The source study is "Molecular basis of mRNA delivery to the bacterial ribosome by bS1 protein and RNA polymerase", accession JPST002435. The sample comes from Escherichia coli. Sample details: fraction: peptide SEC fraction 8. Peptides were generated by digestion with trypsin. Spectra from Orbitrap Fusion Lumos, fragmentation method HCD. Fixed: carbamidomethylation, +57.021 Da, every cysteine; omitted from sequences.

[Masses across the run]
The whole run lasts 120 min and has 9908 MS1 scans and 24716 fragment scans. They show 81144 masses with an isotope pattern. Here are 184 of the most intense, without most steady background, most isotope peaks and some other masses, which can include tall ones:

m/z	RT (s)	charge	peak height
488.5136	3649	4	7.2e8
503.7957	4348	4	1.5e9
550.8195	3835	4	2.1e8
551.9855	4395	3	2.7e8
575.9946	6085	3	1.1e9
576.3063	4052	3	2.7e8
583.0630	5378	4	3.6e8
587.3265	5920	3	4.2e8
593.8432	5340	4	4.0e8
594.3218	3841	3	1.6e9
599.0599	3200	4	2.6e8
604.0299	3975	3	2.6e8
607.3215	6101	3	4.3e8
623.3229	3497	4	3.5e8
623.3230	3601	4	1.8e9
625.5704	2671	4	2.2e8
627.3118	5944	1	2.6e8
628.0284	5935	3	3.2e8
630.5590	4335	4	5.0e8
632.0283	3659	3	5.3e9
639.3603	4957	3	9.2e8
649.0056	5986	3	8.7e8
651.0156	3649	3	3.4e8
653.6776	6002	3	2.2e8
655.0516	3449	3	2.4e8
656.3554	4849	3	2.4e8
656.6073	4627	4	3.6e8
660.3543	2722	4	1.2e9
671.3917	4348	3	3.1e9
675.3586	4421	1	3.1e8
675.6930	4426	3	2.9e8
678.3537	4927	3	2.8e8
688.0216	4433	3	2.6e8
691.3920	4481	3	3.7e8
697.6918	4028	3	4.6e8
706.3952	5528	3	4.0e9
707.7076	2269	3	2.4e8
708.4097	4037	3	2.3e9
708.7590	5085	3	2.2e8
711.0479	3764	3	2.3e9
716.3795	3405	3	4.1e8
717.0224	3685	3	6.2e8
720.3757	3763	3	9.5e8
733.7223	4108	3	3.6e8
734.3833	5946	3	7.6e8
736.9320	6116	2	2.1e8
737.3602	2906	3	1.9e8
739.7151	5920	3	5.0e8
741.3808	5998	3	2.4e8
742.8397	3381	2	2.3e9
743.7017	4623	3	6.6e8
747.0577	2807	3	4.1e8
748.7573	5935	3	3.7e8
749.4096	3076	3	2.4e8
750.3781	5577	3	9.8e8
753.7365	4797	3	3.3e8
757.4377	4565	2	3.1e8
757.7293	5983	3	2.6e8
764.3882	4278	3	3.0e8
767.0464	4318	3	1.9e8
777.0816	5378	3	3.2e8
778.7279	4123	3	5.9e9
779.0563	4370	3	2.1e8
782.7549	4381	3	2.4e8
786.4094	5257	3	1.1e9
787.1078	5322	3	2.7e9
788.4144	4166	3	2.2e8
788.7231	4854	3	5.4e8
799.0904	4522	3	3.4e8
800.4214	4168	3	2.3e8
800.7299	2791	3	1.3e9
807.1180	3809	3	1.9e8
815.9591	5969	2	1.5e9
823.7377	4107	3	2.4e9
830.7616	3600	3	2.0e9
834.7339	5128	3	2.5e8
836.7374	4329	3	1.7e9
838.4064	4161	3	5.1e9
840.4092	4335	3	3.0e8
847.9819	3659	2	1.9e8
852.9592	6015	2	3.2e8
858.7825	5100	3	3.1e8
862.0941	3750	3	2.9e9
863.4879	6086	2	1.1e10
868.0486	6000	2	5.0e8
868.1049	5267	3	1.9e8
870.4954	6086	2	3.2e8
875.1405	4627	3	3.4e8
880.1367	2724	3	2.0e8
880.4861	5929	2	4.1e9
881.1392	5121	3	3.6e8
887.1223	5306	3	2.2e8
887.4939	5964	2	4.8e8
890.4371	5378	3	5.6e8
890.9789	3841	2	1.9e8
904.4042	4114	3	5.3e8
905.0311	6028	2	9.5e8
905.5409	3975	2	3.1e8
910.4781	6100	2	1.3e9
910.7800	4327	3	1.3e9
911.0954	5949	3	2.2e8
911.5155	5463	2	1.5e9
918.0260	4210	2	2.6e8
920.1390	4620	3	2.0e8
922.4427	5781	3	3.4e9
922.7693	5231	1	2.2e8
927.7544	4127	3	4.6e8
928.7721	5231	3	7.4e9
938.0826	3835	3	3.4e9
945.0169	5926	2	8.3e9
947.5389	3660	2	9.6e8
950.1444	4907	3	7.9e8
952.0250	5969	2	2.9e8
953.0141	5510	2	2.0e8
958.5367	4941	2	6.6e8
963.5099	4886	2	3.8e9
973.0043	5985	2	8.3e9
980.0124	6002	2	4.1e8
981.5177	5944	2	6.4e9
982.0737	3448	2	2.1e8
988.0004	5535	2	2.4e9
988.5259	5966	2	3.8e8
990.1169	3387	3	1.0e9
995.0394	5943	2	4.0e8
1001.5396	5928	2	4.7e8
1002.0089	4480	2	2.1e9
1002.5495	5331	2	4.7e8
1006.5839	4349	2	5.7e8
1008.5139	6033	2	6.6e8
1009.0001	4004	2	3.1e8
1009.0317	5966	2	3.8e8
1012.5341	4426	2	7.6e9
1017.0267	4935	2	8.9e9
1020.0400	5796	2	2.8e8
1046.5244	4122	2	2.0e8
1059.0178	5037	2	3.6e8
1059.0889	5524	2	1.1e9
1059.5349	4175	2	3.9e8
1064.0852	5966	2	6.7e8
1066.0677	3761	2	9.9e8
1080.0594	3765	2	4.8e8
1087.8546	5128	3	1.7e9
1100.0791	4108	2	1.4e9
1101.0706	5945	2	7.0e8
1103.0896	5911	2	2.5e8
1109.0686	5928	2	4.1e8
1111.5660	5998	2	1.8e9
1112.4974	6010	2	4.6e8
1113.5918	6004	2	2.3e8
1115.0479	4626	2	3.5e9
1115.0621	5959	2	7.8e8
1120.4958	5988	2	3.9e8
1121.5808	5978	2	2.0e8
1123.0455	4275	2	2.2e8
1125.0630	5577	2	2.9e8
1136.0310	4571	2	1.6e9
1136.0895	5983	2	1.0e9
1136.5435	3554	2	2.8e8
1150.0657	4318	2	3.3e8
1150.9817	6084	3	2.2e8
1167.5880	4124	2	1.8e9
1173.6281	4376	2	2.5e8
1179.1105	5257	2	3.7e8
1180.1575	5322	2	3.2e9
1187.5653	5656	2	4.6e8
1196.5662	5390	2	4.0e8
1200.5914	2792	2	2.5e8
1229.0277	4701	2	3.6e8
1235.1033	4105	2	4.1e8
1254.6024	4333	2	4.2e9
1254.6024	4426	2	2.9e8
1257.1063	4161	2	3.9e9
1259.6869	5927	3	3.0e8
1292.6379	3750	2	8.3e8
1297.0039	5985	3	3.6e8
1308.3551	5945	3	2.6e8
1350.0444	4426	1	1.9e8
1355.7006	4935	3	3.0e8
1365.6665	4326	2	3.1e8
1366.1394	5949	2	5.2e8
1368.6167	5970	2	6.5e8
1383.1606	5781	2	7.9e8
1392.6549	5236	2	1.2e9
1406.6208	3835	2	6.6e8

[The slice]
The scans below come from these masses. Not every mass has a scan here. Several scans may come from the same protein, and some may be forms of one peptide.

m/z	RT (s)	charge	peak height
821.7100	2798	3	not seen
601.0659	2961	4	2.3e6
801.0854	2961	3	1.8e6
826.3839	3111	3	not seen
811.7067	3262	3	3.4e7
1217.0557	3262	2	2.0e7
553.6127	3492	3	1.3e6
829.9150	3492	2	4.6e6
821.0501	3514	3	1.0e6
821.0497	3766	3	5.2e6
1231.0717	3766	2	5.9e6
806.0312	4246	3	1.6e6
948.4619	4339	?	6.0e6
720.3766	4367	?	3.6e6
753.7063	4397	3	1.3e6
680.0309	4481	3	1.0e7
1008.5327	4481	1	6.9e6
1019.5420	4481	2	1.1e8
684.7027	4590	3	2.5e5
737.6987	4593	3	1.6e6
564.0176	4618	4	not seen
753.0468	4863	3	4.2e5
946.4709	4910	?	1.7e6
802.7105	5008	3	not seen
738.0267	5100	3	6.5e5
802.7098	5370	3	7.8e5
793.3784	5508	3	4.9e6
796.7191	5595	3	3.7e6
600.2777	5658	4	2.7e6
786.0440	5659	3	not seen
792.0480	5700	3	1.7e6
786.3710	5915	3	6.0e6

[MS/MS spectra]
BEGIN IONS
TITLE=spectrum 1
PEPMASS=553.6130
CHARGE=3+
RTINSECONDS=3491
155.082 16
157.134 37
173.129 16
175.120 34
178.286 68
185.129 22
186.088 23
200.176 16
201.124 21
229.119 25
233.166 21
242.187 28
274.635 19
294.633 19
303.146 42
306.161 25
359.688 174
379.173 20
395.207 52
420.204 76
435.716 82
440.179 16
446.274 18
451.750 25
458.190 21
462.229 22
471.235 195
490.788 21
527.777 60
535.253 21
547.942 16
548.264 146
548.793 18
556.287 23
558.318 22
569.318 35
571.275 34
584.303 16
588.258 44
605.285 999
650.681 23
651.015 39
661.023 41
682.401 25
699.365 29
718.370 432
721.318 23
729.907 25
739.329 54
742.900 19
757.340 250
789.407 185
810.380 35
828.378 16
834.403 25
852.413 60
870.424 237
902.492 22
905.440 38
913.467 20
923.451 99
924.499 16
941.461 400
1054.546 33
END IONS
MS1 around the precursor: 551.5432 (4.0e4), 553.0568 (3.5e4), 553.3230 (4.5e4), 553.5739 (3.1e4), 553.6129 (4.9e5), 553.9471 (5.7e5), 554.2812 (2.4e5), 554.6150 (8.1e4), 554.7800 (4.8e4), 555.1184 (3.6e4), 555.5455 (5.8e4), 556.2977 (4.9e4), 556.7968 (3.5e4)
Peptide call: GPSTDLGELALGQNMR - 99%
Peaks accounted for: b2 (155.082), int LA-CO (157.134), y1 (175.120), int LA (185.129), int GQ (186.088), int DL-CO (201.124), int DL (229.119), y4++ (274.635), y5-NH3++ (294.633), y5++ (303.146), y2 (306.161), y6++ (359.688), y7++ (395.207), y3 (420.204), b5-H2O (440.179), y8++ (451.750), b5 (458.190), precursor-NH3+++ (547.942), y4 (548.264), b6 (571.275), y5-NH3 (588.258), y5 (605.285), y6 (718.370), b8-H2O (739.329), b8 (757.340), y7 (789.407), b9-H2O (852.413), b9 (870.424), y8 (902.492), a10 (913.467), b10-H2O (923.451), b10 (941.461), b11 (1054.546)

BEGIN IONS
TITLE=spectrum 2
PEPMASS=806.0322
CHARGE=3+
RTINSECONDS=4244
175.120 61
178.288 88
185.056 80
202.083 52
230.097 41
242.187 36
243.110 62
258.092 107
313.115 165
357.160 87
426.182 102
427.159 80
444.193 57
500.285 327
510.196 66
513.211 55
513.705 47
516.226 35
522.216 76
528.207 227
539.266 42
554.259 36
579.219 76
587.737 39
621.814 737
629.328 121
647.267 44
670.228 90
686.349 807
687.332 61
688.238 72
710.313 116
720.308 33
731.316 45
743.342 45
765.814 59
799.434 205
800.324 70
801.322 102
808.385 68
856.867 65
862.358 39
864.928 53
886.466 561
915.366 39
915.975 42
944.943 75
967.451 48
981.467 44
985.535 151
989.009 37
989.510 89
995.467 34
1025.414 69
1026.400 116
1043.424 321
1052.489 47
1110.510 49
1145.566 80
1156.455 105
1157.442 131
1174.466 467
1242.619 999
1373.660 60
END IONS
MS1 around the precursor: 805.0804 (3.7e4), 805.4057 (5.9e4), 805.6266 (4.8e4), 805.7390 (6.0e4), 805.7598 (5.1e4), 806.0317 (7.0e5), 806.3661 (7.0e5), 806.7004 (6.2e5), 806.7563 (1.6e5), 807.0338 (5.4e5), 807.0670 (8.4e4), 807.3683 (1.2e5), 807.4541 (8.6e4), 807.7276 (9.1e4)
Peptide call: SNQ[Ammonia-loss]NTCINQMPCVSLGEPVER - 35%; SN[Ammonia-loss]QNTCINQMPCVSLGEPVER - 30%; SNQN[Ammonia-loss]TCINQMPCVSLGEPVER - 10%
Peaks accounted for (first sequence): y1 (175.120), b2-NH3 (185.056), b2 (202.083), int PC-CO (230.097), int NQ (243.110), int PC (258.092), b3 (313.115), int QMP (357.160), b4 (427.159), int PCVS (444.193), y4 (500.285), b5-H2O (510.196), int CINQ (516.226), b5 (528.207), y11++ (621.814), y5 (629.328), b6-H2O (670.228), y6 (686.349), y12++ (687.332), b6 (688.238), y7 (799.434), b7 (801.322), y14++ (808.385), y15++ (864.928), y8 (886.466), b8 (915.366), y16++ (944.943), y9 (985.535), y17++ (995.467), b9-H2O (1025.414), b9-NH3 (1026.400), b9 (1043.424), y18++ (1052.489), y10 (1145.566), b10-H2O (1156.455), b10-NH3 (1157.442), b10 (1174.466), y11 (1242.619), y12 (1373.660)

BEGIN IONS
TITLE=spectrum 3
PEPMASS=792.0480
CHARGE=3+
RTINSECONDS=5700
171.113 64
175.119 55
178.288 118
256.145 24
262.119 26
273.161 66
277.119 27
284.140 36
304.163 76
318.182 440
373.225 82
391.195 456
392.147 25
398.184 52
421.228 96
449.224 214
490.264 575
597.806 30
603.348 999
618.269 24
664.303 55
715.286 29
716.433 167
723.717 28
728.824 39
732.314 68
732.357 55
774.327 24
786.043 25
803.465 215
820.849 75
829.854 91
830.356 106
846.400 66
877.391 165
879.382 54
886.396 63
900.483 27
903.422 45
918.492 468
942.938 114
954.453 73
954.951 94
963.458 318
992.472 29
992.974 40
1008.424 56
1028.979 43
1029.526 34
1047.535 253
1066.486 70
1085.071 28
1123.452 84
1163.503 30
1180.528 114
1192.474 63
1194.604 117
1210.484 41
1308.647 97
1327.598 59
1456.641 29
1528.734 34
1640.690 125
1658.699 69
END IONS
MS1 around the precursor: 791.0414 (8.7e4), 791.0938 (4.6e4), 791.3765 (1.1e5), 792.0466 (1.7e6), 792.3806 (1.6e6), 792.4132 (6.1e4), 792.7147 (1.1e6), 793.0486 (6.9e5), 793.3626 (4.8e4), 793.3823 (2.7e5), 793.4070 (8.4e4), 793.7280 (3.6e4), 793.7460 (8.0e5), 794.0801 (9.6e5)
Peptide call: VAFMPWNGYNFEDSILVSER - 99%
Peaks accounted for: b2 (171.113), y1 (175.119), int PW-CO (256.145), int NF (262.119), int FE (277.119), int PW (284.140), y2 (304.163), b3 (318.182), y3 (391.195), int FED (392.147), int PWN (398.184), a4 (421.228), b4 (449.224), y4 (490.264), y10++ (597.806), y5 (603.348), int PWNGY (618.269), y6 (716.433), int PWNGYN (732.314), b6 (732.357), precursor-H2O+++ (786.043), y7 (803.465), b7 (846.400), b8-NH3 (886.396), y8-H2O (900.483), b8 (903.422), y8 (918.492), y16-H2O++ (954.453), y16-NH3++ (954.951), y16++ (963.458), y17++ (1028.979), y9-H2O (1029.526), y9 (1047.535), b9 (1066.486), b10-NH3 (1163.503), b10 (1180.528), y10 (1194.604), y11 (1308.647), b11 (1327.598), b12 (1456.641), y13 (1528.734), b14-H2O (1640.690), b14 (1658.699)

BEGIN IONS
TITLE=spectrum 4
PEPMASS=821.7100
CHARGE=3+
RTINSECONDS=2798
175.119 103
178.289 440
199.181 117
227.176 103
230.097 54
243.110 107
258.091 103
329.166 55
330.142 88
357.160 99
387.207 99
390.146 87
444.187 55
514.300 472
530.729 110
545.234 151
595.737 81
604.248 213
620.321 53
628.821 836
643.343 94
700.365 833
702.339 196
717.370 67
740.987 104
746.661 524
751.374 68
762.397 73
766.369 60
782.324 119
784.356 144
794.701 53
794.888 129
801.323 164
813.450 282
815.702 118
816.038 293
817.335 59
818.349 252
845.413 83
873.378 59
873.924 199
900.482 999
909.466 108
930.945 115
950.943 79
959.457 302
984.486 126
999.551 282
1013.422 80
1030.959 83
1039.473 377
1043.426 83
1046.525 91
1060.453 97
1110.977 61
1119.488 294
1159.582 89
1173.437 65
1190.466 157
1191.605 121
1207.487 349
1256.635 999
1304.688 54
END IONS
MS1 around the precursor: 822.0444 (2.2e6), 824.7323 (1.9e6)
Peptide call: SNQNTCINQM[Oxidation]PCVSLGEPVE[Methyl]R - 85%
Peaks accounted for: y1 (175.119), int PC-CO (230.097), int NQ (243.110), int PC (258.091), b3 (330.142), int PCV (357.160), int NQM[Oxidation] (390.146), b4 (444.187), y4 (514.300), b5 (545.234), y11++ (628.821), y5 (643.343), y6 (700.365), y12++ (702.339), y13++ (766.369), b7-NH3 (801.323), y7 (813.450), precursor-H2O+++ (815.702), precursor-NH3+++ (816.038), b7 (818.349), y8 (900.482), y16-H2O++ (950.943), y9 (999.551), b9-NH3 (1043.426), b9 (1060.453), y10 (1159.582), b10-NH3 (1190.466), b10 (1207.487), y11 (1256.635)

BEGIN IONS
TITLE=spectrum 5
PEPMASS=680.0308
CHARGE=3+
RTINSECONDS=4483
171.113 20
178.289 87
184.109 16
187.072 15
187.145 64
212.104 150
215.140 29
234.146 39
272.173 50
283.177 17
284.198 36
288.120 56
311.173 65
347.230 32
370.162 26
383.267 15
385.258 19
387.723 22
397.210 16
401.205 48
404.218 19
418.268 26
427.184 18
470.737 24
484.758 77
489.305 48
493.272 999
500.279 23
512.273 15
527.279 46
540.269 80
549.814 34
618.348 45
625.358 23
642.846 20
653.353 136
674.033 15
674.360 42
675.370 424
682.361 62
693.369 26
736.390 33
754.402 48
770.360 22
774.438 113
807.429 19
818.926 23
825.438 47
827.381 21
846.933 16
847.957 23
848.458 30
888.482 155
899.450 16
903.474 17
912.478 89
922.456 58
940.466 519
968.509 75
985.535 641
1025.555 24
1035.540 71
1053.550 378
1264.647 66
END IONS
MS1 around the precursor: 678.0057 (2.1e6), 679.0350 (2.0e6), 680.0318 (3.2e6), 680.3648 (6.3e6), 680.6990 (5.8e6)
Peptide call: LGPEE[Methyl]ITADIPNVGEAALSK - 85%; LGPE[Methyl]EITADIPNVGEAALSK - 5%
Peaks accounted for (first sequence): b2 (171.113), int PN-CO (184.109), int AD (187.072), int IT-CO (187.145), int PN (212.104), int IT (215.140), y2 (234.146), int TAD (288.120), int PNV (311.173), y3 (347.230), int PEE[Methyl] (370.162), y8++ (387.723), b4 (397.210), int ITAD (401.205), y4 (418.268), int GPEE[Methyl] (427.184), y10-NH3++ (484.758), y5 (489.305), y10++ (493.272), a5 (512.273), b5 (540.269), y11++ (549.814), y6 (618.348), a6 (625.358), y13++ (642.846), b6 (653.353), precursor-H2O+++ (674.033), precursor-NH3+++ (674.360), y7 (675.370), y14++ (693.369), b7-H2O (736.390), b7 (754.402), y8 (774.438), b8-H2O (807.429), b8 (825.438), y9 (888.482), b9-H2O (922.456), b9 (940.466), y10-NH3 (968.509), y10 (985.535), a10 (1025.555), b10-H2O (1035.540), b10 (1053.550), b12 (1264.647)

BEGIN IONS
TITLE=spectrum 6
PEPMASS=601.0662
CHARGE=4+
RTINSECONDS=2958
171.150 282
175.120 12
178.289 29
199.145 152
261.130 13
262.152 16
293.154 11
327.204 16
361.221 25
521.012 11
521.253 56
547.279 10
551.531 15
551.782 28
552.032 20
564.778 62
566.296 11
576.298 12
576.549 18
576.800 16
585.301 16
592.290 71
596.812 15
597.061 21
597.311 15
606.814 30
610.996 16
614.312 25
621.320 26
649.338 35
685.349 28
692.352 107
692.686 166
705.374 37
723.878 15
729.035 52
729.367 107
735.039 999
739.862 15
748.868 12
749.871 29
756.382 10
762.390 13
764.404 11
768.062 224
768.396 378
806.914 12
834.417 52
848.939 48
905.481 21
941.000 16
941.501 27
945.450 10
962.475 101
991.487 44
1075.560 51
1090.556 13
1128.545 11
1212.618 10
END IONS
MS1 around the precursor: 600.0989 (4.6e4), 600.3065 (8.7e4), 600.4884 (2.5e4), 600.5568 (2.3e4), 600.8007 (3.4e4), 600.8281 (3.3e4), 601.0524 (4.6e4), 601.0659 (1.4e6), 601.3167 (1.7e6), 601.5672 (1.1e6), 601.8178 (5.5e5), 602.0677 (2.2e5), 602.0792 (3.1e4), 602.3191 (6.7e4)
Peptide call: VVQEDRFTTIHIQELACVSR - 99%
Peaks accounted for: a2 (171.150), y1 (175.120), b2 (199.145), y4++ (261.130), y2 (262.152), b3 (327.204), y3 (361.221), y4 (521.253), y18++++ (551.531), y18++++ isotope (551.782), y18++++ 2nd isotope (552.032), b14+++ (566.296), y19++++ (576.298), y19++++ isotope (576.549), y19++++ 2nd isotope (576.800), y5 (592.290), precursor-NH3++++ (596.812), precursor-NH3++++ isotope (597.061), precursor-NH3++++ 2nd isotope (597.311), y10++ (606.814), y15+++ (610.996), y16+++ (649.338), y17+++ (692.352), y17+++ isotope (692.686), y6 (705.374), y18+++ (735.039), y13++ (764.404), y19+++ (768.062), y19+++ isotope (768.396), y7 (834.417), b14++ (848.939), b15++ (905.481), b16++ (941.000), b16++ isotope (941.501), y8-NH3 (945.450), y8 (962.475), y9 (1075.560), y10 (1212.618)

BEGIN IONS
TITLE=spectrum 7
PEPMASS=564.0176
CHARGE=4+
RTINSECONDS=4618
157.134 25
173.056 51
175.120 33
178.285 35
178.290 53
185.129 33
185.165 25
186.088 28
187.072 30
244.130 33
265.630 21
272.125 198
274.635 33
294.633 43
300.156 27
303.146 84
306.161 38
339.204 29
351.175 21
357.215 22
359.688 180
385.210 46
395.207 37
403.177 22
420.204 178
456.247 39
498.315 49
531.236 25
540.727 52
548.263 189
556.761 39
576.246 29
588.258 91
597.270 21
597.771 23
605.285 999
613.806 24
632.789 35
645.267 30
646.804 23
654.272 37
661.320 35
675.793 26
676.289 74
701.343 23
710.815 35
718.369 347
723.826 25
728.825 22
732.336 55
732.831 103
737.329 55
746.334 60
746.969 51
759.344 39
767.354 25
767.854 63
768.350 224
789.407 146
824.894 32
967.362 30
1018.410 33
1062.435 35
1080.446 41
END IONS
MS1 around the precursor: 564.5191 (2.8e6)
Relative to scan 1, this peptide measures about 594.22 Da heavier. The peaks in common include that scan's y4, y4++, y5, y5++, y6, y6++, y7 and y7++.
Peptide call: GDVLADGPSTDLGELALGQNMR, carrying an aluminium ion in place of three protons (+23.958 Da) at an undetermined site - 90%
Peaks accounted for: int LA-CO (157.134), b2 (173.056), y1 (175.120), int LA (185.129), int GQ (186.088), int AD (187.072), a3 (244.130), b3 (272.125), y4++ (274.635), y5-NH3++ (294.633), int LAD (300.156), y5++ (303.146), y2 (306.161), y6-NH3++ (351.175), a4 (357.215), y6++ (359.688), b4 (385.210), y7++ (395.207), y3-NH3 (403.177), y3 (420.204), b5 (456.247), y4-NH3 (531.236), y4 (548.263), y10++ (556.761), y5-NH3 (588.258), y5 (605.285), y6-NH3 (701.343), y6 (718.369), y7 (789.407)

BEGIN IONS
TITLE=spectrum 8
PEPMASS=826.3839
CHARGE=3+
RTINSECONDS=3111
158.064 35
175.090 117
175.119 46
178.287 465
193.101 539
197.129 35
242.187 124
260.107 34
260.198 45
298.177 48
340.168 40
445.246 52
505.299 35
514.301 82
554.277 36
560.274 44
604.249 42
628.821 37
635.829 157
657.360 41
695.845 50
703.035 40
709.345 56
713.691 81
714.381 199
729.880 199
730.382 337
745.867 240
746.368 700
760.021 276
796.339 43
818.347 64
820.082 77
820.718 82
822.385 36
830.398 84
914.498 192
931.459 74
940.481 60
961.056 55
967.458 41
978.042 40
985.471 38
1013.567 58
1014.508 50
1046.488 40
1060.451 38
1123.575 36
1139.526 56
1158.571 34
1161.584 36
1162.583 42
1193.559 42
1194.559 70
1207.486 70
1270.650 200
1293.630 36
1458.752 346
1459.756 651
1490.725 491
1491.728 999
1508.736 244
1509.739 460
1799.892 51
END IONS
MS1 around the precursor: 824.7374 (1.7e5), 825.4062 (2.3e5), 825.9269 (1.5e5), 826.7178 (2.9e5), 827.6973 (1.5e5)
Peptide call: SNQNTCINQM[Oxidation]PCVSLGE[Methyl]PVE[Methyl]R - 40%
Peaks accounted for: y1 (175.119), y4 (514.301), y11++ (635.829), y5 (657.360), y12++ (709.345), y6 (714.381), b7 (818.347), y14++ (830.398), y8 (914.498), y9 (1013.567), b9 (1060.451), b10 (1207.486), y11 (1270.650)

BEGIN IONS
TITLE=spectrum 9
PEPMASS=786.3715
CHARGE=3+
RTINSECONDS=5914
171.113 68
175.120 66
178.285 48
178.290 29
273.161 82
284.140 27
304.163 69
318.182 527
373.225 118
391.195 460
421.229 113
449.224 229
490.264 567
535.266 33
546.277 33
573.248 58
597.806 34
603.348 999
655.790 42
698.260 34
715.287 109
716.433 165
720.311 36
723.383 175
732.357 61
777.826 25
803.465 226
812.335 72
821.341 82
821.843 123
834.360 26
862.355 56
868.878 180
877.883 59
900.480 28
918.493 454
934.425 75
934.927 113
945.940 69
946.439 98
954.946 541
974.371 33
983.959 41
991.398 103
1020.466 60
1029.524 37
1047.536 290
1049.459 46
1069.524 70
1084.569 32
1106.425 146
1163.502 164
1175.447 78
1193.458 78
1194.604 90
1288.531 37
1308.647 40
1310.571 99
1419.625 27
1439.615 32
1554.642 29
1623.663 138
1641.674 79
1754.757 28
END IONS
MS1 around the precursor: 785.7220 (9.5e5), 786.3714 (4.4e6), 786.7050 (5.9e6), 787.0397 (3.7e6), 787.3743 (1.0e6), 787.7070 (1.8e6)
Relative to scan 3, this peptide measures about 17.03 Da lighter. The peaks in common include scan 3's y5, y6, y7, y8, y9, y10, y10++ and y11. Shifted by that mass: that scan's b9 to 1049.459, b10 to 1163.502, b11 to 1310.571, b12 to 1439.615, b14 to 1641.674.
Peptide call: VAFMPWN[Ammonia-loss]GYNFEDSILVSER - 70%
Peaks accounted for: b2 (171.113), y1 (175.120), int PW (284.140), y2 (304.163), b3 (318.182), y3 (391.195), a4 (421.229), b4 (449.224), y4 (490.264), b5 (546.277), y10++ (597.806), y5 (603.348), int PWN[Ammonia-loss]GYN (715.287), y6 (716.433), b6 (732.357), y7 (803.465), y8-H2O (900.480), y8 (918.493), y16-H2O++ (945.940), y16-NH3++ (946.439), y16++ (954.946), y17++ (1020.466), y9-H2O (1029.524), y9 (1047.536), b9 (1049.459), b10 (1163.502), y10 (1194.604), y11 (1308.647), b11 (1310.571), b12 (1439.615), b13 (1554.642), b14-H2O (1623.663), b14 (1641.674), b15 (1754.757)

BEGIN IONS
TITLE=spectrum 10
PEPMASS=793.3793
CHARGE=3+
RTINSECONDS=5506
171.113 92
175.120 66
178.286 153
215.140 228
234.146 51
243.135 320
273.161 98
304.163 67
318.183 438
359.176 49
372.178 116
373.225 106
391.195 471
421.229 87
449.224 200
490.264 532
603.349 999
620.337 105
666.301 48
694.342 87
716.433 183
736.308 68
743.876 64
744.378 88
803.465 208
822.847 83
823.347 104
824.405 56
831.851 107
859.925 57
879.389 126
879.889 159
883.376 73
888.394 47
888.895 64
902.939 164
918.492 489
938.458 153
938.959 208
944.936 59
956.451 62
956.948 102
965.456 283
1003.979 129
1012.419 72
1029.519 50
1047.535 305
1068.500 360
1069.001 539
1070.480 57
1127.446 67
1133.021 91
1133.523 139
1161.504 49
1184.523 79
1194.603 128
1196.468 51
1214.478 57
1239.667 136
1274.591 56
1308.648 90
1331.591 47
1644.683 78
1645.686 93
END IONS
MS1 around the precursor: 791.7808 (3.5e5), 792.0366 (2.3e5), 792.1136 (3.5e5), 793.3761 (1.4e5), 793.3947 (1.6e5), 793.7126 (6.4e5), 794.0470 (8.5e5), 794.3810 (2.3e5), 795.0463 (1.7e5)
Compared with scan 3, the neutral mass is about 3.99 Da heavier. Shared peaks include that scan's y4, y5, y6, y7, y8, y9, y10 and y11. Moved by the same mass, divided by the ion's charge: that scan's b9 to 1070.480, b10 to 1184.523, b11 to 1331.591, y16++ to 965.456.
Peptide call: VAFMPW[Trp->Kynurenin]NGYNFEDSILVSER - 85%
Peaks accounted for: b2 (171.113), y1 (175.120), y2 (304.163), b3 (318.183), y3 (391.195), a4 (421.229), b4 (449.224), y4 (490.264), y5 (603.349), y6 (716.433), int PW[Trp->Kynurenin]NGYN (736.308), y7 (803.465), y8 (918.492), y16-H2O++ (956.451), y16-NH3++ (956.948), y16++ (965.456), y9-H2O (1029.519), y9 (1047.535), b9 (1070.480), b10 (1184.523), y10 (1194.603), y11 (1308.648), b11 (1331.591), b14-H2O (1644.683), b14-H2O isotope (1645.686)

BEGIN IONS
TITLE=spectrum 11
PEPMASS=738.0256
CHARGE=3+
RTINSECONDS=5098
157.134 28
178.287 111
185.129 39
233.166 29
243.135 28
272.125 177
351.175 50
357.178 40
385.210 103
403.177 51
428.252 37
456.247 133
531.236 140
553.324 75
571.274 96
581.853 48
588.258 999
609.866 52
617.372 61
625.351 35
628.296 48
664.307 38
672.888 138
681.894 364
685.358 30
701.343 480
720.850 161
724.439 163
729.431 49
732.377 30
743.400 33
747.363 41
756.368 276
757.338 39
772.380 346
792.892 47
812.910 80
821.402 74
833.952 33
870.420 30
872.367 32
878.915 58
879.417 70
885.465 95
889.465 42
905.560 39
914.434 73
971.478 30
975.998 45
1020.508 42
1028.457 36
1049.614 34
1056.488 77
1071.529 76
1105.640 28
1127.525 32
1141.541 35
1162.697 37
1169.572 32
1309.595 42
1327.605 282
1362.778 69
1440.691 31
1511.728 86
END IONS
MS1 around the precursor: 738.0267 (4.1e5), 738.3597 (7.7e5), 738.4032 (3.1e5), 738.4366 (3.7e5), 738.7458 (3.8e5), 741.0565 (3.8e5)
Against scan 7, this peptide measures about 40.99 Da lighter. The peaks in common include that scan's b3, b4 and b5.
Peptide call: GDVLADGPSTDLGELALGQN[Ammonia-loss]MR - 65%
Peaks accounted for: int LA-CO (157.134), int LA (185.129), int EL (243.135), b3 (272.125), y6++ (351.175), int LADG (357.178), b4 (385.210), y3 (403.177), a5 (428.252), b5 (456.247), y4 (531.236), b6 (571.274), y5 (588.258), b7 (628.296), y6 (701.343), y7 (772.380), y15++ (792.892), y16++ (821.402), y17++ (878.915), y17++ isotope (879.417), y8 (885.465), y18++ (914.434), y20++ (1020.508), b11 (1028.457), y10 (1071.529), b12 (1141.541), b14-H2O (1309.595), b14 (1327.605), b15 (1440.691), b16 (1511.728)

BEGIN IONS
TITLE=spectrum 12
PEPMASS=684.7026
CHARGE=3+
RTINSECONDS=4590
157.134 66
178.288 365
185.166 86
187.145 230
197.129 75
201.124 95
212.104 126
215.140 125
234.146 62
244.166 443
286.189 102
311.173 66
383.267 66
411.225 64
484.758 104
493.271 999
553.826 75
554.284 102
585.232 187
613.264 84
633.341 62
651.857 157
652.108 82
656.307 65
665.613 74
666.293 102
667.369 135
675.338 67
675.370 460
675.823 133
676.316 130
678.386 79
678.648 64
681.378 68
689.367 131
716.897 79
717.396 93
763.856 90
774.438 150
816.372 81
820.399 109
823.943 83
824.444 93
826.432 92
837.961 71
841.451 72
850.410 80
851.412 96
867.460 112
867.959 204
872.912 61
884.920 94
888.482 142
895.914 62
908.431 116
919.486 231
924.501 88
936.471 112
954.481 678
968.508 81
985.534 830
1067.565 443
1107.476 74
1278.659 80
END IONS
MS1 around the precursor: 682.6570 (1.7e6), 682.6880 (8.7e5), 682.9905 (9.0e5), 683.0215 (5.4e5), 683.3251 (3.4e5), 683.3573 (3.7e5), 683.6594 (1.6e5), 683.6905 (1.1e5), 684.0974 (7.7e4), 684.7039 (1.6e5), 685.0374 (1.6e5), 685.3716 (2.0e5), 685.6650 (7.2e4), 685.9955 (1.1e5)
Peptide call: LGPE[Methyl]E[Methyl]ITADIPNVGEAALSK - 35%
Peaks accounted for: int IT-CO (187.145), int IT-H2O (197.129), y4-NH3++ (201.124), int PN (212.104), int IT (215.140), y2 (234.146), int PNV (311.173), b4 (411.225), y10-NH3++ (484.758), y10++ (493.271), b5 (554.284), b6 (667.369), y7 (675.370), y8 (774.438), y9 (888.482), b9-H2O (936.471), b9 (954.481), y10-NH3 (968.508), y10 (985.534), b10 (1067.565), b12 (1278.659)

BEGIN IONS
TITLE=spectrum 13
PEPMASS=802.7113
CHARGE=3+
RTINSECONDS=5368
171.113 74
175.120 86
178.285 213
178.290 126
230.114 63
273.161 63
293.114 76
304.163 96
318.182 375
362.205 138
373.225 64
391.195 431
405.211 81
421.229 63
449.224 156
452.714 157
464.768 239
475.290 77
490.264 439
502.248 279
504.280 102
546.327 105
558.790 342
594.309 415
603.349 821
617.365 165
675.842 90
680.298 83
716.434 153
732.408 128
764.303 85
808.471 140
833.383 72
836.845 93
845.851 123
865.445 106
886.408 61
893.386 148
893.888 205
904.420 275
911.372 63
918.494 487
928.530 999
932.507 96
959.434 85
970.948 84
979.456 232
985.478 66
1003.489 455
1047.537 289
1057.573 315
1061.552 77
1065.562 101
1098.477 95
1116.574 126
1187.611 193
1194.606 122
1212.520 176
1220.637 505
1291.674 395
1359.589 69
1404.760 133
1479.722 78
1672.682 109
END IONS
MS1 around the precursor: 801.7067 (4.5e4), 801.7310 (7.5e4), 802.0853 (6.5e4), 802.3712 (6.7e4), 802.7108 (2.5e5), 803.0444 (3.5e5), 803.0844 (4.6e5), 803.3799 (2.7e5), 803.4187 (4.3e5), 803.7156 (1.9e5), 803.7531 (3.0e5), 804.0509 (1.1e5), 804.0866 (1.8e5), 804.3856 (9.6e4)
Relative to scan 3, the neutral mass is about 31.99 Da heavier. Recurring here: scan 3's y2, y3, y4, y5, y6, y8, y9 and y10. Shifted by that mass, divided by the ion's charge: scan 3's b9 to 1098.477, b10 to 1212.520, b11 to 1359.589, y16++ to 979.456.
Peptide call: VAFMPW[Dioxidation]NGYNFEDSILVSER - 80%
Peaks accounted for: b2 (171.113), y1 (175.120), y2 (304.163), b3 (318.182), y3 (391.195), a4 (421.229), b4 (449.224), y4 (490.264), y5 (603.349), y6 (716.434), int PW[Dioxidation]NGYN (764.303), y8 (918.494), y16-NH3++ (970.948), y16++ (979.456), y9 (1047.537), b9 (1098.477), y10 (1194.606), b10 (1212.520), b11 (1359.589), b14-H2O (1672.682)

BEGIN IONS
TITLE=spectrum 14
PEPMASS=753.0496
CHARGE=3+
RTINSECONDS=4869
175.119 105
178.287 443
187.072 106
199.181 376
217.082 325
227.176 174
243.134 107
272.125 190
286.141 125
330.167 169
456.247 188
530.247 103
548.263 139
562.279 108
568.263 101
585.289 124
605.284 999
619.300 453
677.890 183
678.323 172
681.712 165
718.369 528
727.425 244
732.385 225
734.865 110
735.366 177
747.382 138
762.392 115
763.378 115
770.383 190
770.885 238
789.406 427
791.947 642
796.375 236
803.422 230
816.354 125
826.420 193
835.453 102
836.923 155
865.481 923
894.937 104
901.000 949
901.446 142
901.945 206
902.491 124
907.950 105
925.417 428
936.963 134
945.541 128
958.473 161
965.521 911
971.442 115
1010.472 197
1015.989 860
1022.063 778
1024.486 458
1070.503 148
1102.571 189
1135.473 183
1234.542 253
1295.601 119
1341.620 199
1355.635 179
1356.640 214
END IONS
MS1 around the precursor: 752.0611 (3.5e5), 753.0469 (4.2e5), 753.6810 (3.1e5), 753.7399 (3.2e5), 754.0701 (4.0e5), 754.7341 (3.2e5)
Peptide call: unassigned

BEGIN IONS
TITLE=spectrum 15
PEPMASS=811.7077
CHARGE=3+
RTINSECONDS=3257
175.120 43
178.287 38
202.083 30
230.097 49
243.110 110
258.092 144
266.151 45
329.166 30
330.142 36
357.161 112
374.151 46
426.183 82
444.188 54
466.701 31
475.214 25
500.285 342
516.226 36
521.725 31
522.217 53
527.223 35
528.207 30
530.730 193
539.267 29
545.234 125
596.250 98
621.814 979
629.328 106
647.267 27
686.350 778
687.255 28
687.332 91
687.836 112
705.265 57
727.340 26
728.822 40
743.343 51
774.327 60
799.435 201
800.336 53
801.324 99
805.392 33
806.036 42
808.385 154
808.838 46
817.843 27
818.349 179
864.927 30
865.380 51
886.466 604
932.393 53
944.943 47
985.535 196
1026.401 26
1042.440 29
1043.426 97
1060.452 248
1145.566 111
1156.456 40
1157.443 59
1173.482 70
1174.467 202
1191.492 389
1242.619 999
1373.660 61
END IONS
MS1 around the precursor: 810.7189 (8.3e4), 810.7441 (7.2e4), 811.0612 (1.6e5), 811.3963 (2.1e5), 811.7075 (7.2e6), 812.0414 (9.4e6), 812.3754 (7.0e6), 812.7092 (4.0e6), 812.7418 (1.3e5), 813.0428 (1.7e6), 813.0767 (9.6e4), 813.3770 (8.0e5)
Compared with scan 4, the neutral mass is about 30.01 Da lighter. Recurring here: that scan's b3, b4, b5, b7, b9 and y1. Shifted by that mass, divided by the ion's charge: that scan's y12++ to 687.332.
Peptide call: SNQNTCINQMPCVSLGEPVER - 99%
Peaks accounted for: y1 (175.120), b2 (202.083), int PC-CO (230.097), int NQ (243.110), int PC (258.092), b3 (330.142), int QMP (357.161), int NQM (374.151), b4 (444.188), y4 (500.285), int CINQ (516.226), b5-H2O (527.223), b5-NH3 (528.207), b5 (545.234), y11++ (621.814), y5 (629.328), y6 (686.350), b6-H2O (687.255), y12++ (687.332), y12++ isotope (687.836), b6 (705.265), y7 (799.435), b7-H2O (800.336), b7-NH3 (801.324), precursor-NH3+++ (806.036), y14++ (808.385), b7 (818.349), y15++ (864.927), y8 (886.466), b8 (932.393), y16++ (944.943), y9 (985.535), b9-H2O (1042.440), b9-NH3 (1043.426), b9 (1060.452), y10 (1145.566), b10-H2O (1173.482), b10-NH3 (1174.467), b10 (1191.492), y11 (1242.619), y12 (1373.660)

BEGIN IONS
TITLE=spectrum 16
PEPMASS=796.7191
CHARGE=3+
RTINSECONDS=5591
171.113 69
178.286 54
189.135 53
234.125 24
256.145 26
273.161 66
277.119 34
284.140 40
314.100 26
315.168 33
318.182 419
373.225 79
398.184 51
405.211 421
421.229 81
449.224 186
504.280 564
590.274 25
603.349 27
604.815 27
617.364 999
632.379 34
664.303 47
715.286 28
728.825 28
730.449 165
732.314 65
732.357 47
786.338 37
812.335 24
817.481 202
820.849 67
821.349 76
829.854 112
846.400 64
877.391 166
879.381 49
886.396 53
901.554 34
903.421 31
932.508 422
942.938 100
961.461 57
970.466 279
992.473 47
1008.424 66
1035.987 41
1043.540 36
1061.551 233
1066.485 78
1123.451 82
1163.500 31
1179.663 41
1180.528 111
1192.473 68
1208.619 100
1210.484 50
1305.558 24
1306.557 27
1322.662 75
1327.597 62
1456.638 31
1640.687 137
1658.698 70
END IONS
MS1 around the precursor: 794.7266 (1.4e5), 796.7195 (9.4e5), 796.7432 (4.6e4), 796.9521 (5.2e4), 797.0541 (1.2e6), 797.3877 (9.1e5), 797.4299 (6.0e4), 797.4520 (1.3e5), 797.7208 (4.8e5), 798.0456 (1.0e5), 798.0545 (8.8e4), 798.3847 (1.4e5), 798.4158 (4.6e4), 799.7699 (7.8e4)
Peptide call: VAFMPWNGYNFEDSILVSER[Methyl] - 45%; VAFMPWNGYNFEDSILVSE[Methyl]R - 40%
Peaks accounted for (first sequence): b2 (171.113), y1 (189.135), int PW-CO (256.145), int FE (277.119), int PW (284.140), b3 (318.182), int PWN (398.184), y3 (405.211), a4 (421.229), b4 (449.224), y4 (504.280), y10++ (604.815), y5 (617.364), y6 (730.449), int PWNGYN (732.314), b6 (732.357), y7 (817.481), b7 (846.400), b8-NH3 (886.396), b8 (903.421), y8 (932.508), y16-H2O++ (961.461), y16++ (970.466), y17++ (1035.987), y9-H2O (1043.540), y9 (1061.551), b9 (1066.485), b10-NH3 (1163.500), b10 (1180.528), y10 (1208.619), y11 (1322.662), b11 (1327.597), b12 (1456.638), b14-H2O (1640.687), b14 (1658.698)

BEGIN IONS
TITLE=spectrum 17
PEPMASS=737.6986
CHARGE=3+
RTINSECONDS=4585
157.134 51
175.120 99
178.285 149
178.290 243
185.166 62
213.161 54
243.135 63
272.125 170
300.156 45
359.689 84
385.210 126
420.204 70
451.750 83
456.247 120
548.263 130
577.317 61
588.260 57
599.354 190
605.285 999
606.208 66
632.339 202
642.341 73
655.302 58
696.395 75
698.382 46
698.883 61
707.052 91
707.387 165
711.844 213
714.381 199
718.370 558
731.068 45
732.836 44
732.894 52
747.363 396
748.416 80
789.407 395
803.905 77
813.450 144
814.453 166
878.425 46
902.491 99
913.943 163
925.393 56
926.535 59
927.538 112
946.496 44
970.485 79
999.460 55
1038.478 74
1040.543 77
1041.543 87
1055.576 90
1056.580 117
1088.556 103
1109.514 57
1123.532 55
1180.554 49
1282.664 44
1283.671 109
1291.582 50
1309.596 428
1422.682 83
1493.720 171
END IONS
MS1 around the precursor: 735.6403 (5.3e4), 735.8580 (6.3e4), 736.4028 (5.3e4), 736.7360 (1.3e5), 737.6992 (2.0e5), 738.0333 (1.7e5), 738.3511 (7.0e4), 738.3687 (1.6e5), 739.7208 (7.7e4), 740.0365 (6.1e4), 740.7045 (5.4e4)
Peptide call: GDVLAD[Dehydrated]GPSTDLGELALGQNMR - 25%; GDVLADGPSTD[Dehydrated]LGELALGQNMR - 25%; GDVLADGPS[Dehydrated]TDLGELALGQNMR - 20%; GDVLADGPST[Dehydrated]DLGELALGQNMR - 20%
Peaks accounted for (first sequence): y1 (175.120), int VL-CO (185.166), int VL (213.161), int EL (243.135), b3 (272.125), int LGE (300.156), y6++ (359.689), b4 (385.210), y3 (420.204), y8++ (451.750), b5 (456.247), y4 (548.263), y5-NH3 (588.260), y5 (605.285), y6 (718.370), y7 (789.407), y17++ (878.425), y8 (902.491), y18++ (913.943), y19++ (970.485), y10 (1088.556), b12 (1123.532), b13 (1180.554), b14-H2O (1291.582), b14 (1309.596), b15 (1422.682), b16 (1493.720)

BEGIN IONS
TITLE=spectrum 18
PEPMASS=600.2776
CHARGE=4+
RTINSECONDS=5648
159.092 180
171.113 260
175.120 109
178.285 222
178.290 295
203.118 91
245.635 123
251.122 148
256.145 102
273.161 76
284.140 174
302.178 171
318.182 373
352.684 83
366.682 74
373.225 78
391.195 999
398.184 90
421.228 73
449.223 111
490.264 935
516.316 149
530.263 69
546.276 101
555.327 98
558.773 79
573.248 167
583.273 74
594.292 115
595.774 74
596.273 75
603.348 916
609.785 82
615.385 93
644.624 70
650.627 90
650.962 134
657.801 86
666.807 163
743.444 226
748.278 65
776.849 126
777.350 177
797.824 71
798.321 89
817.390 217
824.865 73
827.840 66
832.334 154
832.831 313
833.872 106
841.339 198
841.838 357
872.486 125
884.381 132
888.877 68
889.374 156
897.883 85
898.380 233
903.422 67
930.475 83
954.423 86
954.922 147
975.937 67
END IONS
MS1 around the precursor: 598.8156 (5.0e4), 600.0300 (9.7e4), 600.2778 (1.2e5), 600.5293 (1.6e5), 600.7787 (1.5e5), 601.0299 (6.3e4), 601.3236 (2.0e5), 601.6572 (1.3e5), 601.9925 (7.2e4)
Against scan 3, this peptide measures about 23.96 Da heavier. Shared peaks include scan 3's b2, b3, b4, b8, y1, y3, y4 and y5. Shifted by that mass, divided by the ion's charge: scan 3's y10++ to 609.785.
Peptide call: VAFMPWNGYNFEDSILVSER + an aluminium ion in place of three protons (+23.958 Da) (site open) - 90%
Peaks accounted for: immonium W (159.092), b2 (171.113), y1 (175.120), y4++ (245.635), int PW-CO (256.145), int PW (284.140), y5++ (302.178), b3 (318.182), y3 (391.195), int PWN (398.184), a4 (421.228), b4 (449.223), y4 (490.264), b5 (546.276), precursor-H2O++++ (595.774), y5 (603.348), y10++ (609.785), y11-H2O++ (657.801), y11++ (666.807), y13++ (776.849), y13++ isotope (777.350), y14-H2O++ (824.865), y14++ (833.872), b8 (903.422)

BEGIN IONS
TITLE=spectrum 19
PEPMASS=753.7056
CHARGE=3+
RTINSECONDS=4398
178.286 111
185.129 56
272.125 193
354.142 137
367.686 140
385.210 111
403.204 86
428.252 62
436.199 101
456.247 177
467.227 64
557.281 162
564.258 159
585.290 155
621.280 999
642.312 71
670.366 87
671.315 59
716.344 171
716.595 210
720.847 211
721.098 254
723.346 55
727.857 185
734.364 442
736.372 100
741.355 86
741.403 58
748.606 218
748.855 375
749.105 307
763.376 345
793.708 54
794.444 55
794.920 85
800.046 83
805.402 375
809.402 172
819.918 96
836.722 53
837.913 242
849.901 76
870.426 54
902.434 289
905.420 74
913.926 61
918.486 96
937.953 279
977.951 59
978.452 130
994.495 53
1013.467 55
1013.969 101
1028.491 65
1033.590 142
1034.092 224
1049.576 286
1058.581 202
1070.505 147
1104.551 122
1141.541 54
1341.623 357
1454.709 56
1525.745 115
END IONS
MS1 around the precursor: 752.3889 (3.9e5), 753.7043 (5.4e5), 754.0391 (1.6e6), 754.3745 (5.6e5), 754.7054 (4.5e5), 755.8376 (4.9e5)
Peptide call: unidentified

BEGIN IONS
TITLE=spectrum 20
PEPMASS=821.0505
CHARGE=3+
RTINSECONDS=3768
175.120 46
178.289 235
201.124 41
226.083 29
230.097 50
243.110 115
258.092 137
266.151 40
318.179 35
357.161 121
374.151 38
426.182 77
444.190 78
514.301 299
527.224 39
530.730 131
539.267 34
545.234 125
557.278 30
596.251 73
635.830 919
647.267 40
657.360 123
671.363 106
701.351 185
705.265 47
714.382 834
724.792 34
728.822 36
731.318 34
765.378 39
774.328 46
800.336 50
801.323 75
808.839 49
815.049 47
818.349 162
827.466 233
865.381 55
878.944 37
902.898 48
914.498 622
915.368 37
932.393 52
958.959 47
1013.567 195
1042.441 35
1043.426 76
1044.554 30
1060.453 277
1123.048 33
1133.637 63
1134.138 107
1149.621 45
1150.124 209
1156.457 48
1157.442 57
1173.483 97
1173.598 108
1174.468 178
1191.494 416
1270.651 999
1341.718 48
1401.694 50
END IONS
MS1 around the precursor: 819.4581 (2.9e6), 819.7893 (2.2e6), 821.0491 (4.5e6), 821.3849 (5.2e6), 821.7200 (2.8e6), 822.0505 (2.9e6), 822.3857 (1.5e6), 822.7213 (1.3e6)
Compared with scan 4, this peptide measures about 1.98 Da lighter. Recurring here: scan 4's b4, b5, b7, b9, y1 and y4. Moved by the same mass, divided by the ion's charge: that scan's y12++ to 701.351, y13++ to 765.378.
Peptide call: SNQNTCINQMPCVSLGE[Methyl]PVE[Methyl]R - 90%
Peaks accounted for: y1 (175.120), int SL (201.124), int PC-CO (230.097), int NQ (243.110), int PC (258.092), y2 (318.179), int QMP (357.161), int NQM (374.151), b4 (444.190), y4 (514.301), b5-H2O (527.224), b5 (545.234), int PCVSL (557.278), y11++ (635.830), y5 (657.360), y12++ (701.351), b6 (705.265), y6 (714.382), y13++ (765.378), b7-H2O (800.336), b7-NH3 (801.323), precursor-H2O+++ (815.049), b7 (818.349), y7 (827.466), y15++ (878.944), y8 (914.498), b8-NH3 (915.368), b8 (932.393), y16++ (958.959), y9 (1013.567), b9-H2O (1042.441), b9-NH3 (1043.426), b9 (1060.453), b10-H2O (1173.483), y10 (1173.598), b10-NH3 (1174.468), b10 (1191.494), y11 (1270.651), y12 (1401.694)

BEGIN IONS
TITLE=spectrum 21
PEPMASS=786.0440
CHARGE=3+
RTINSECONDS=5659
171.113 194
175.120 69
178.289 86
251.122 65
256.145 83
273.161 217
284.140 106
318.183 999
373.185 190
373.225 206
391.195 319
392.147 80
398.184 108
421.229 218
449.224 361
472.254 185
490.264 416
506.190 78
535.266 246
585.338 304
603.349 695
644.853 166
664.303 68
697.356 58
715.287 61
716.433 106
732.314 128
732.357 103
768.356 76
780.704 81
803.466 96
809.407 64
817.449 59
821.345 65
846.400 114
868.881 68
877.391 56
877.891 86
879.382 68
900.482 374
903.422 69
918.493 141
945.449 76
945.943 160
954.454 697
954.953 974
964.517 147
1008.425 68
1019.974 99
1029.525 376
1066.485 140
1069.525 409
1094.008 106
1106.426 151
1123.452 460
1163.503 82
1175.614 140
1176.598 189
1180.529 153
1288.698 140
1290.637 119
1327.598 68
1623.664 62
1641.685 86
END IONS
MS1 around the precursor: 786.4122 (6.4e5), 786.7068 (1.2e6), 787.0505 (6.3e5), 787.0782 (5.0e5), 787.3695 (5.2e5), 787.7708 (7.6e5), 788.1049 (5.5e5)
Relative to scan 3, this peptide measures about 18.01 Da lighter. Recurring here: that scan's b10, b11, y1, y3, y4, y5, y6 and y7. Shifted by that mass, divided by the ion's charge: that scan's y8 to 900.482, y9 to 1029.525, y10 to 1176.598, y11 to 1290.637, y16++ to 954.454.
Peptide call: VAFMPWNGYNFED[Dehydrated]SILVSER - 60%; VAFMPWNGYNFE[Dehydrated]DSILVSER - 25%
Peaks accounted for (first sequence): b2 (171.113), y1 (175.120), int PW-CO (256.145), int PW (284.140), b3 (318.183), y3-H2O (373.185), y3 (391.195), int PWN (398.184), a4 (421.229), b4 (449.224), y4-H2O (472.254), y4 (490.264), y5-H2O (585.338), y5 (603.349), y6 (716.433), int PWNGYN (732.314), b6 (732.357), y7 (803.466), b7 (846.400), y8 (900.482), b8 (903.422), y16-H2O++ (945.449), y16-NH3++ (945.943), y16++ (954.454), y16++ isotope (954.953), y17++ (1019.974), y9 (1029.525), b9 (1066.485), b10-NH3 (1163.503), y10 (1176.598), b10 (1180.529), y11 (1290.637), b11 (1327.598), b14-NH3 (1623.664)

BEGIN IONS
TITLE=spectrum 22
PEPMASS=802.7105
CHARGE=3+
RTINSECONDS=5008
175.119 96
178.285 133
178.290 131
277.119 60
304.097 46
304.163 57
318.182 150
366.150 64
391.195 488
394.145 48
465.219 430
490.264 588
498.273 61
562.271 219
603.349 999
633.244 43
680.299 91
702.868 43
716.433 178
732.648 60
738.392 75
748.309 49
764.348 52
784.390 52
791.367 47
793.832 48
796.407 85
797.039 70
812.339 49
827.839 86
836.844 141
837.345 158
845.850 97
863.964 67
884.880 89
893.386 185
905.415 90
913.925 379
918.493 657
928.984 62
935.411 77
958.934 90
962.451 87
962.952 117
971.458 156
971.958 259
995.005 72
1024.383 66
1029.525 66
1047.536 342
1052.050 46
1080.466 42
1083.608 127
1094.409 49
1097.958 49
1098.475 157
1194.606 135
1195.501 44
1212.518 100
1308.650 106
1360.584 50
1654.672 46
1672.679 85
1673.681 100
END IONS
Compared with scan 3, this peptide measures about 31.99 Da heavier. The peaks in common include that scan's y3, y4, y5, y6, y8, y9, y10 and y11. Shifted by that mass: that scan's b6 to 764.348, b8 to 935.411, b9 to 1098.475, b10 to 1212.518.
Peptide call: VAFM[Oxidation]PW[Oxidation]NGYNFEDSILVSER - 70%
Peaks accounted for: y1 (175.119), int FE (277.119), y2 (304.163), b3 (318.182), int AFM[Oxidation] (366.150), y3 (391.195), b4 (465.219), y4 (490.264), b5-CH4SO (498.273), b5 (562.271), y5 (603.349), y6 (716.433), int PW[Oxidation]NGYN (748.309), b6 (764.348), precursor-NH3+++ (797.039), y15-H2O++ (913.925), y8 (918.493), b8 (935.411), y16-H2O++ (962.451), y16-NH3++ (962.952), y16++ (971.458), y16++ isotope (971.958), y9-H2O (1029.525), y9 (1047.536), b9-H2O (1080.466), b9 (1098.475), y10 (1194.606), b10-NH3 (1195.501), b10 (1212.518), y11 (1308.650), b14-H2O (1672.679), b14-H2O isotope (1673.681)

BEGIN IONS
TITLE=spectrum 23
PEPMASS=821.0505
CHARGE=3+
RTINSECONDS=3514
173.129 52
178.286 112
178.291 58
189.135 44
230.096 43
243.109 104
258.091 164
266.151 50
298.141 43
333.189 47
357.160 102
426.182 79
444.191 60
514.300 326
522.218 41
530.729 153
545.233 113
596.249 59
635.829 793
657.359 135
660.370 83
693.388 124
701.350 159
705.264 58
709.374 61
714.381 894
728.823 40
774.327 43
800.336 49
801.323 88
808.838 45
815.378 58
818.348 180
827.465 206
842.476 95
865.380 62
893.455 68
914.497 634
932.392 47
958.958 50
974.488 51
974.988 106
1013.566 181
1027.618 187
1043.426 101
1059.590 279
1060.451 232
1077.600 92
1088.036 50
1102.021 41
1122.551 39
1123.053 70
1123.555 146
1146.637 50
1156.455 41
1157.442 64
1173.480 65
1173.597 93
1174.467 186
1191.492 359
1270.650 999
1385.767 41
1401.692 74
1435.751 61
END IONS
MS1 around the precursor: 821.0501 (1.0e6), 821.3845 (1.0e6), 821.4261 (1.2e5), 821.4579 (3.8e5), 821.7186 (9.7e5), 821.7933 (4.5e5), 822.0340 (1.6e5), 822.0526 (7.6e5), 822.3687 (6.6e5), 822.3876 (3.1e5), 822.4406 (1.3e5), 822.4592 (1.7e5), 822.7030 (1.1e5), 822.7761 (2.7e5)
Peptide call: SNQNTCINQMPCVSLGE[Methyl]PVE[Methyl]R - 50%; SNQNTCINQMPCVSLGE[Methyl]PVER[Methyl] - 40%
Peaks accounted for (first sequence): int PC-CO (230.096), int NQ (243.109), int PC (258.091), int GE[Methyl]P (298.141), int QMP (357.160), int PCVS (444.191), y4 (514.300), b5 (545.233), y11++ (635.829), y5 (657.359), y12++ (701.350), b6 (705.264), y6 (714.381), b7-H2O (800.336), b7-NH3 (801.323), precursor-NH3+++ (815.378), b7 (818.348), y7 (827.465), y8 (914.497), b8 (932.392), y16++ (958.958), y9 (1013.566), b9-NH3 (1043.426), b9 (1060.451), b10-H2O (1173.480), y10 (1173.597), b10-NH3 (1174.467), b10 (1191.492), y11 (1270.650), y12 (1401.692)

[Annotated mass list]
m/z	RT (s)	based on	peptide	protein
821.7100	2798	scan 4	SNQNTCINQM[Oxidation]PCVSLGEPVE[Methyl]R	rpoB
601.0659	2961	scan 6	VVQEDRFTTIHIQELACVSR	rpoB
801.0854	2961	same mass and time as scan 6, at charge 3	VVQEDRFTTIHIQELACVSR	rpoB
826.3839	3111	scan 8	SNQNTCINQM[Oxidation]PCVSLGE[Methyl]PVE[Methyl]R (only a guess)	rpoB, if the peptide is right
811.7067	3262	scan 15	SNQNTCINQMPCVSLGEPVER	rpoB
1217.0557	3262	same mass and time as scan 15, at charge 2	SNQNTCINQMPCVSLGEPVER	rpoB
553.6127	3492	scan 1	GPSTDLGELALGQNMR	rpoB
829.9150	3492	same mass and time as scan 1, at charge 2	GPSTDLGELALGQNMR	rpoB
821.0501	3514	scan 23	SNQNTCINQMPCVSLGE[Methyl]PVE[Methyl]R (site uncertain)	rpoB
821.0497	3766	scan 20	SNQNTCINQMPCVSLGE[Methyl]PVE[Methyl]R	rpoB
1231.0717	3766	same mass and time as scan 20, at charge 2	SNQNTCINQMPCVSLGE[Methyl]PVE[Methyl]R	rpoB
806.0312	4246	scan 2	SNQ[Ammonia-loss]NTCINQMPCVSLGEPVER (only a guess)	rpoB, if the peptide is right
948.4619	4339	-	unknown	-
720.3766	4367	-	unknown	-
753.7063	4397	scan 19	unknown	-
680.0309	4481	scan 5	LGPEE[Methyl]ITADIPNVGEAALSK (site uncertain)	rpoB
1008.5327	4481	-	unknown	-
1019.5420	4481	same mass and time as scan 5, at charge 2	LGPEE[Methyl]ITADIPNVGEAALSK (site uncertain)	rpoB
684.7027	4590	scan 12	LGPE[Methyl]E[Methyl]ITADIPNVGEAALSK (only a guess)	rpoB, if the peptide is right
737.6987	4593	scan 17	GDVLAD[Dehydrated]GPSTDLGELALGQNMR (site uncertain)	rpoB
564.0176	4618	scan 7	GDVLADGPSTDLGELALGQNMR plus an aluminium ion in place of three protons (+23.958 Da), site not determined	rpoB
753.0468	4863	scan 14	unknown	-
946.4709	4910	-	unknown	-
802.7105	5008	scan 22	VAFM[Oxidation]PW[Oxidation]NGYNFEDSILVSER (uncertain)	rpoB, if the peptide is right
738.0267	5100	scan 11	GDVLADGPSTDLGELALGQN[Ammonia-loss]MR (uncertain)	rpoB, if the peptide is right
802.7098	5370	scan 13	VAFMPW[Dioxidation]NGYNFEDSILVSER (uncertain)	rpoB, if the peptide is right
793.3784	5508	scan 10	VAFMPW[Trp->Kynurenin]NGYNFEDSILVSER	rpoB
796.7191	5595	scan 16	VAFMPWNGYNFEDSILVSER[Methyl] (site uncertain)	rpoB
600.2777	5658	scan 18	VAFMPWNGYNFEDSILVSER with an aluminium ion in place of three protons (+23.958 Da); the site is not settled	rpoB
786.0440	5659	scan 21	VAFMPWNGYNFED[Dehydrated]SILVSER (site uncertain)	rpoB
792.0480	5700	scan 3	VAFMPWNGYNFEDSILVSER	rpoB
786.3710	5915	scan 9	VAFMPWN[Ammonia-loss]GYNFEDSILVSER (uncertain)	rpoB, if the peptide is right

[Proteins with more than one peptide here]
- Scans 1, 3, 4, 5, 6, 7, 10, 15, 16, 17, 18, 20, 21 and 23: 6 peptides of DNA-directed RNA polymerase subunit beta (rpoB, P0A8V4). These scans cover residues 759-841 and 845-864 of its 1342 residues. Scans 2, 8, 9, 11, 12, 13 and 22 may belong here too.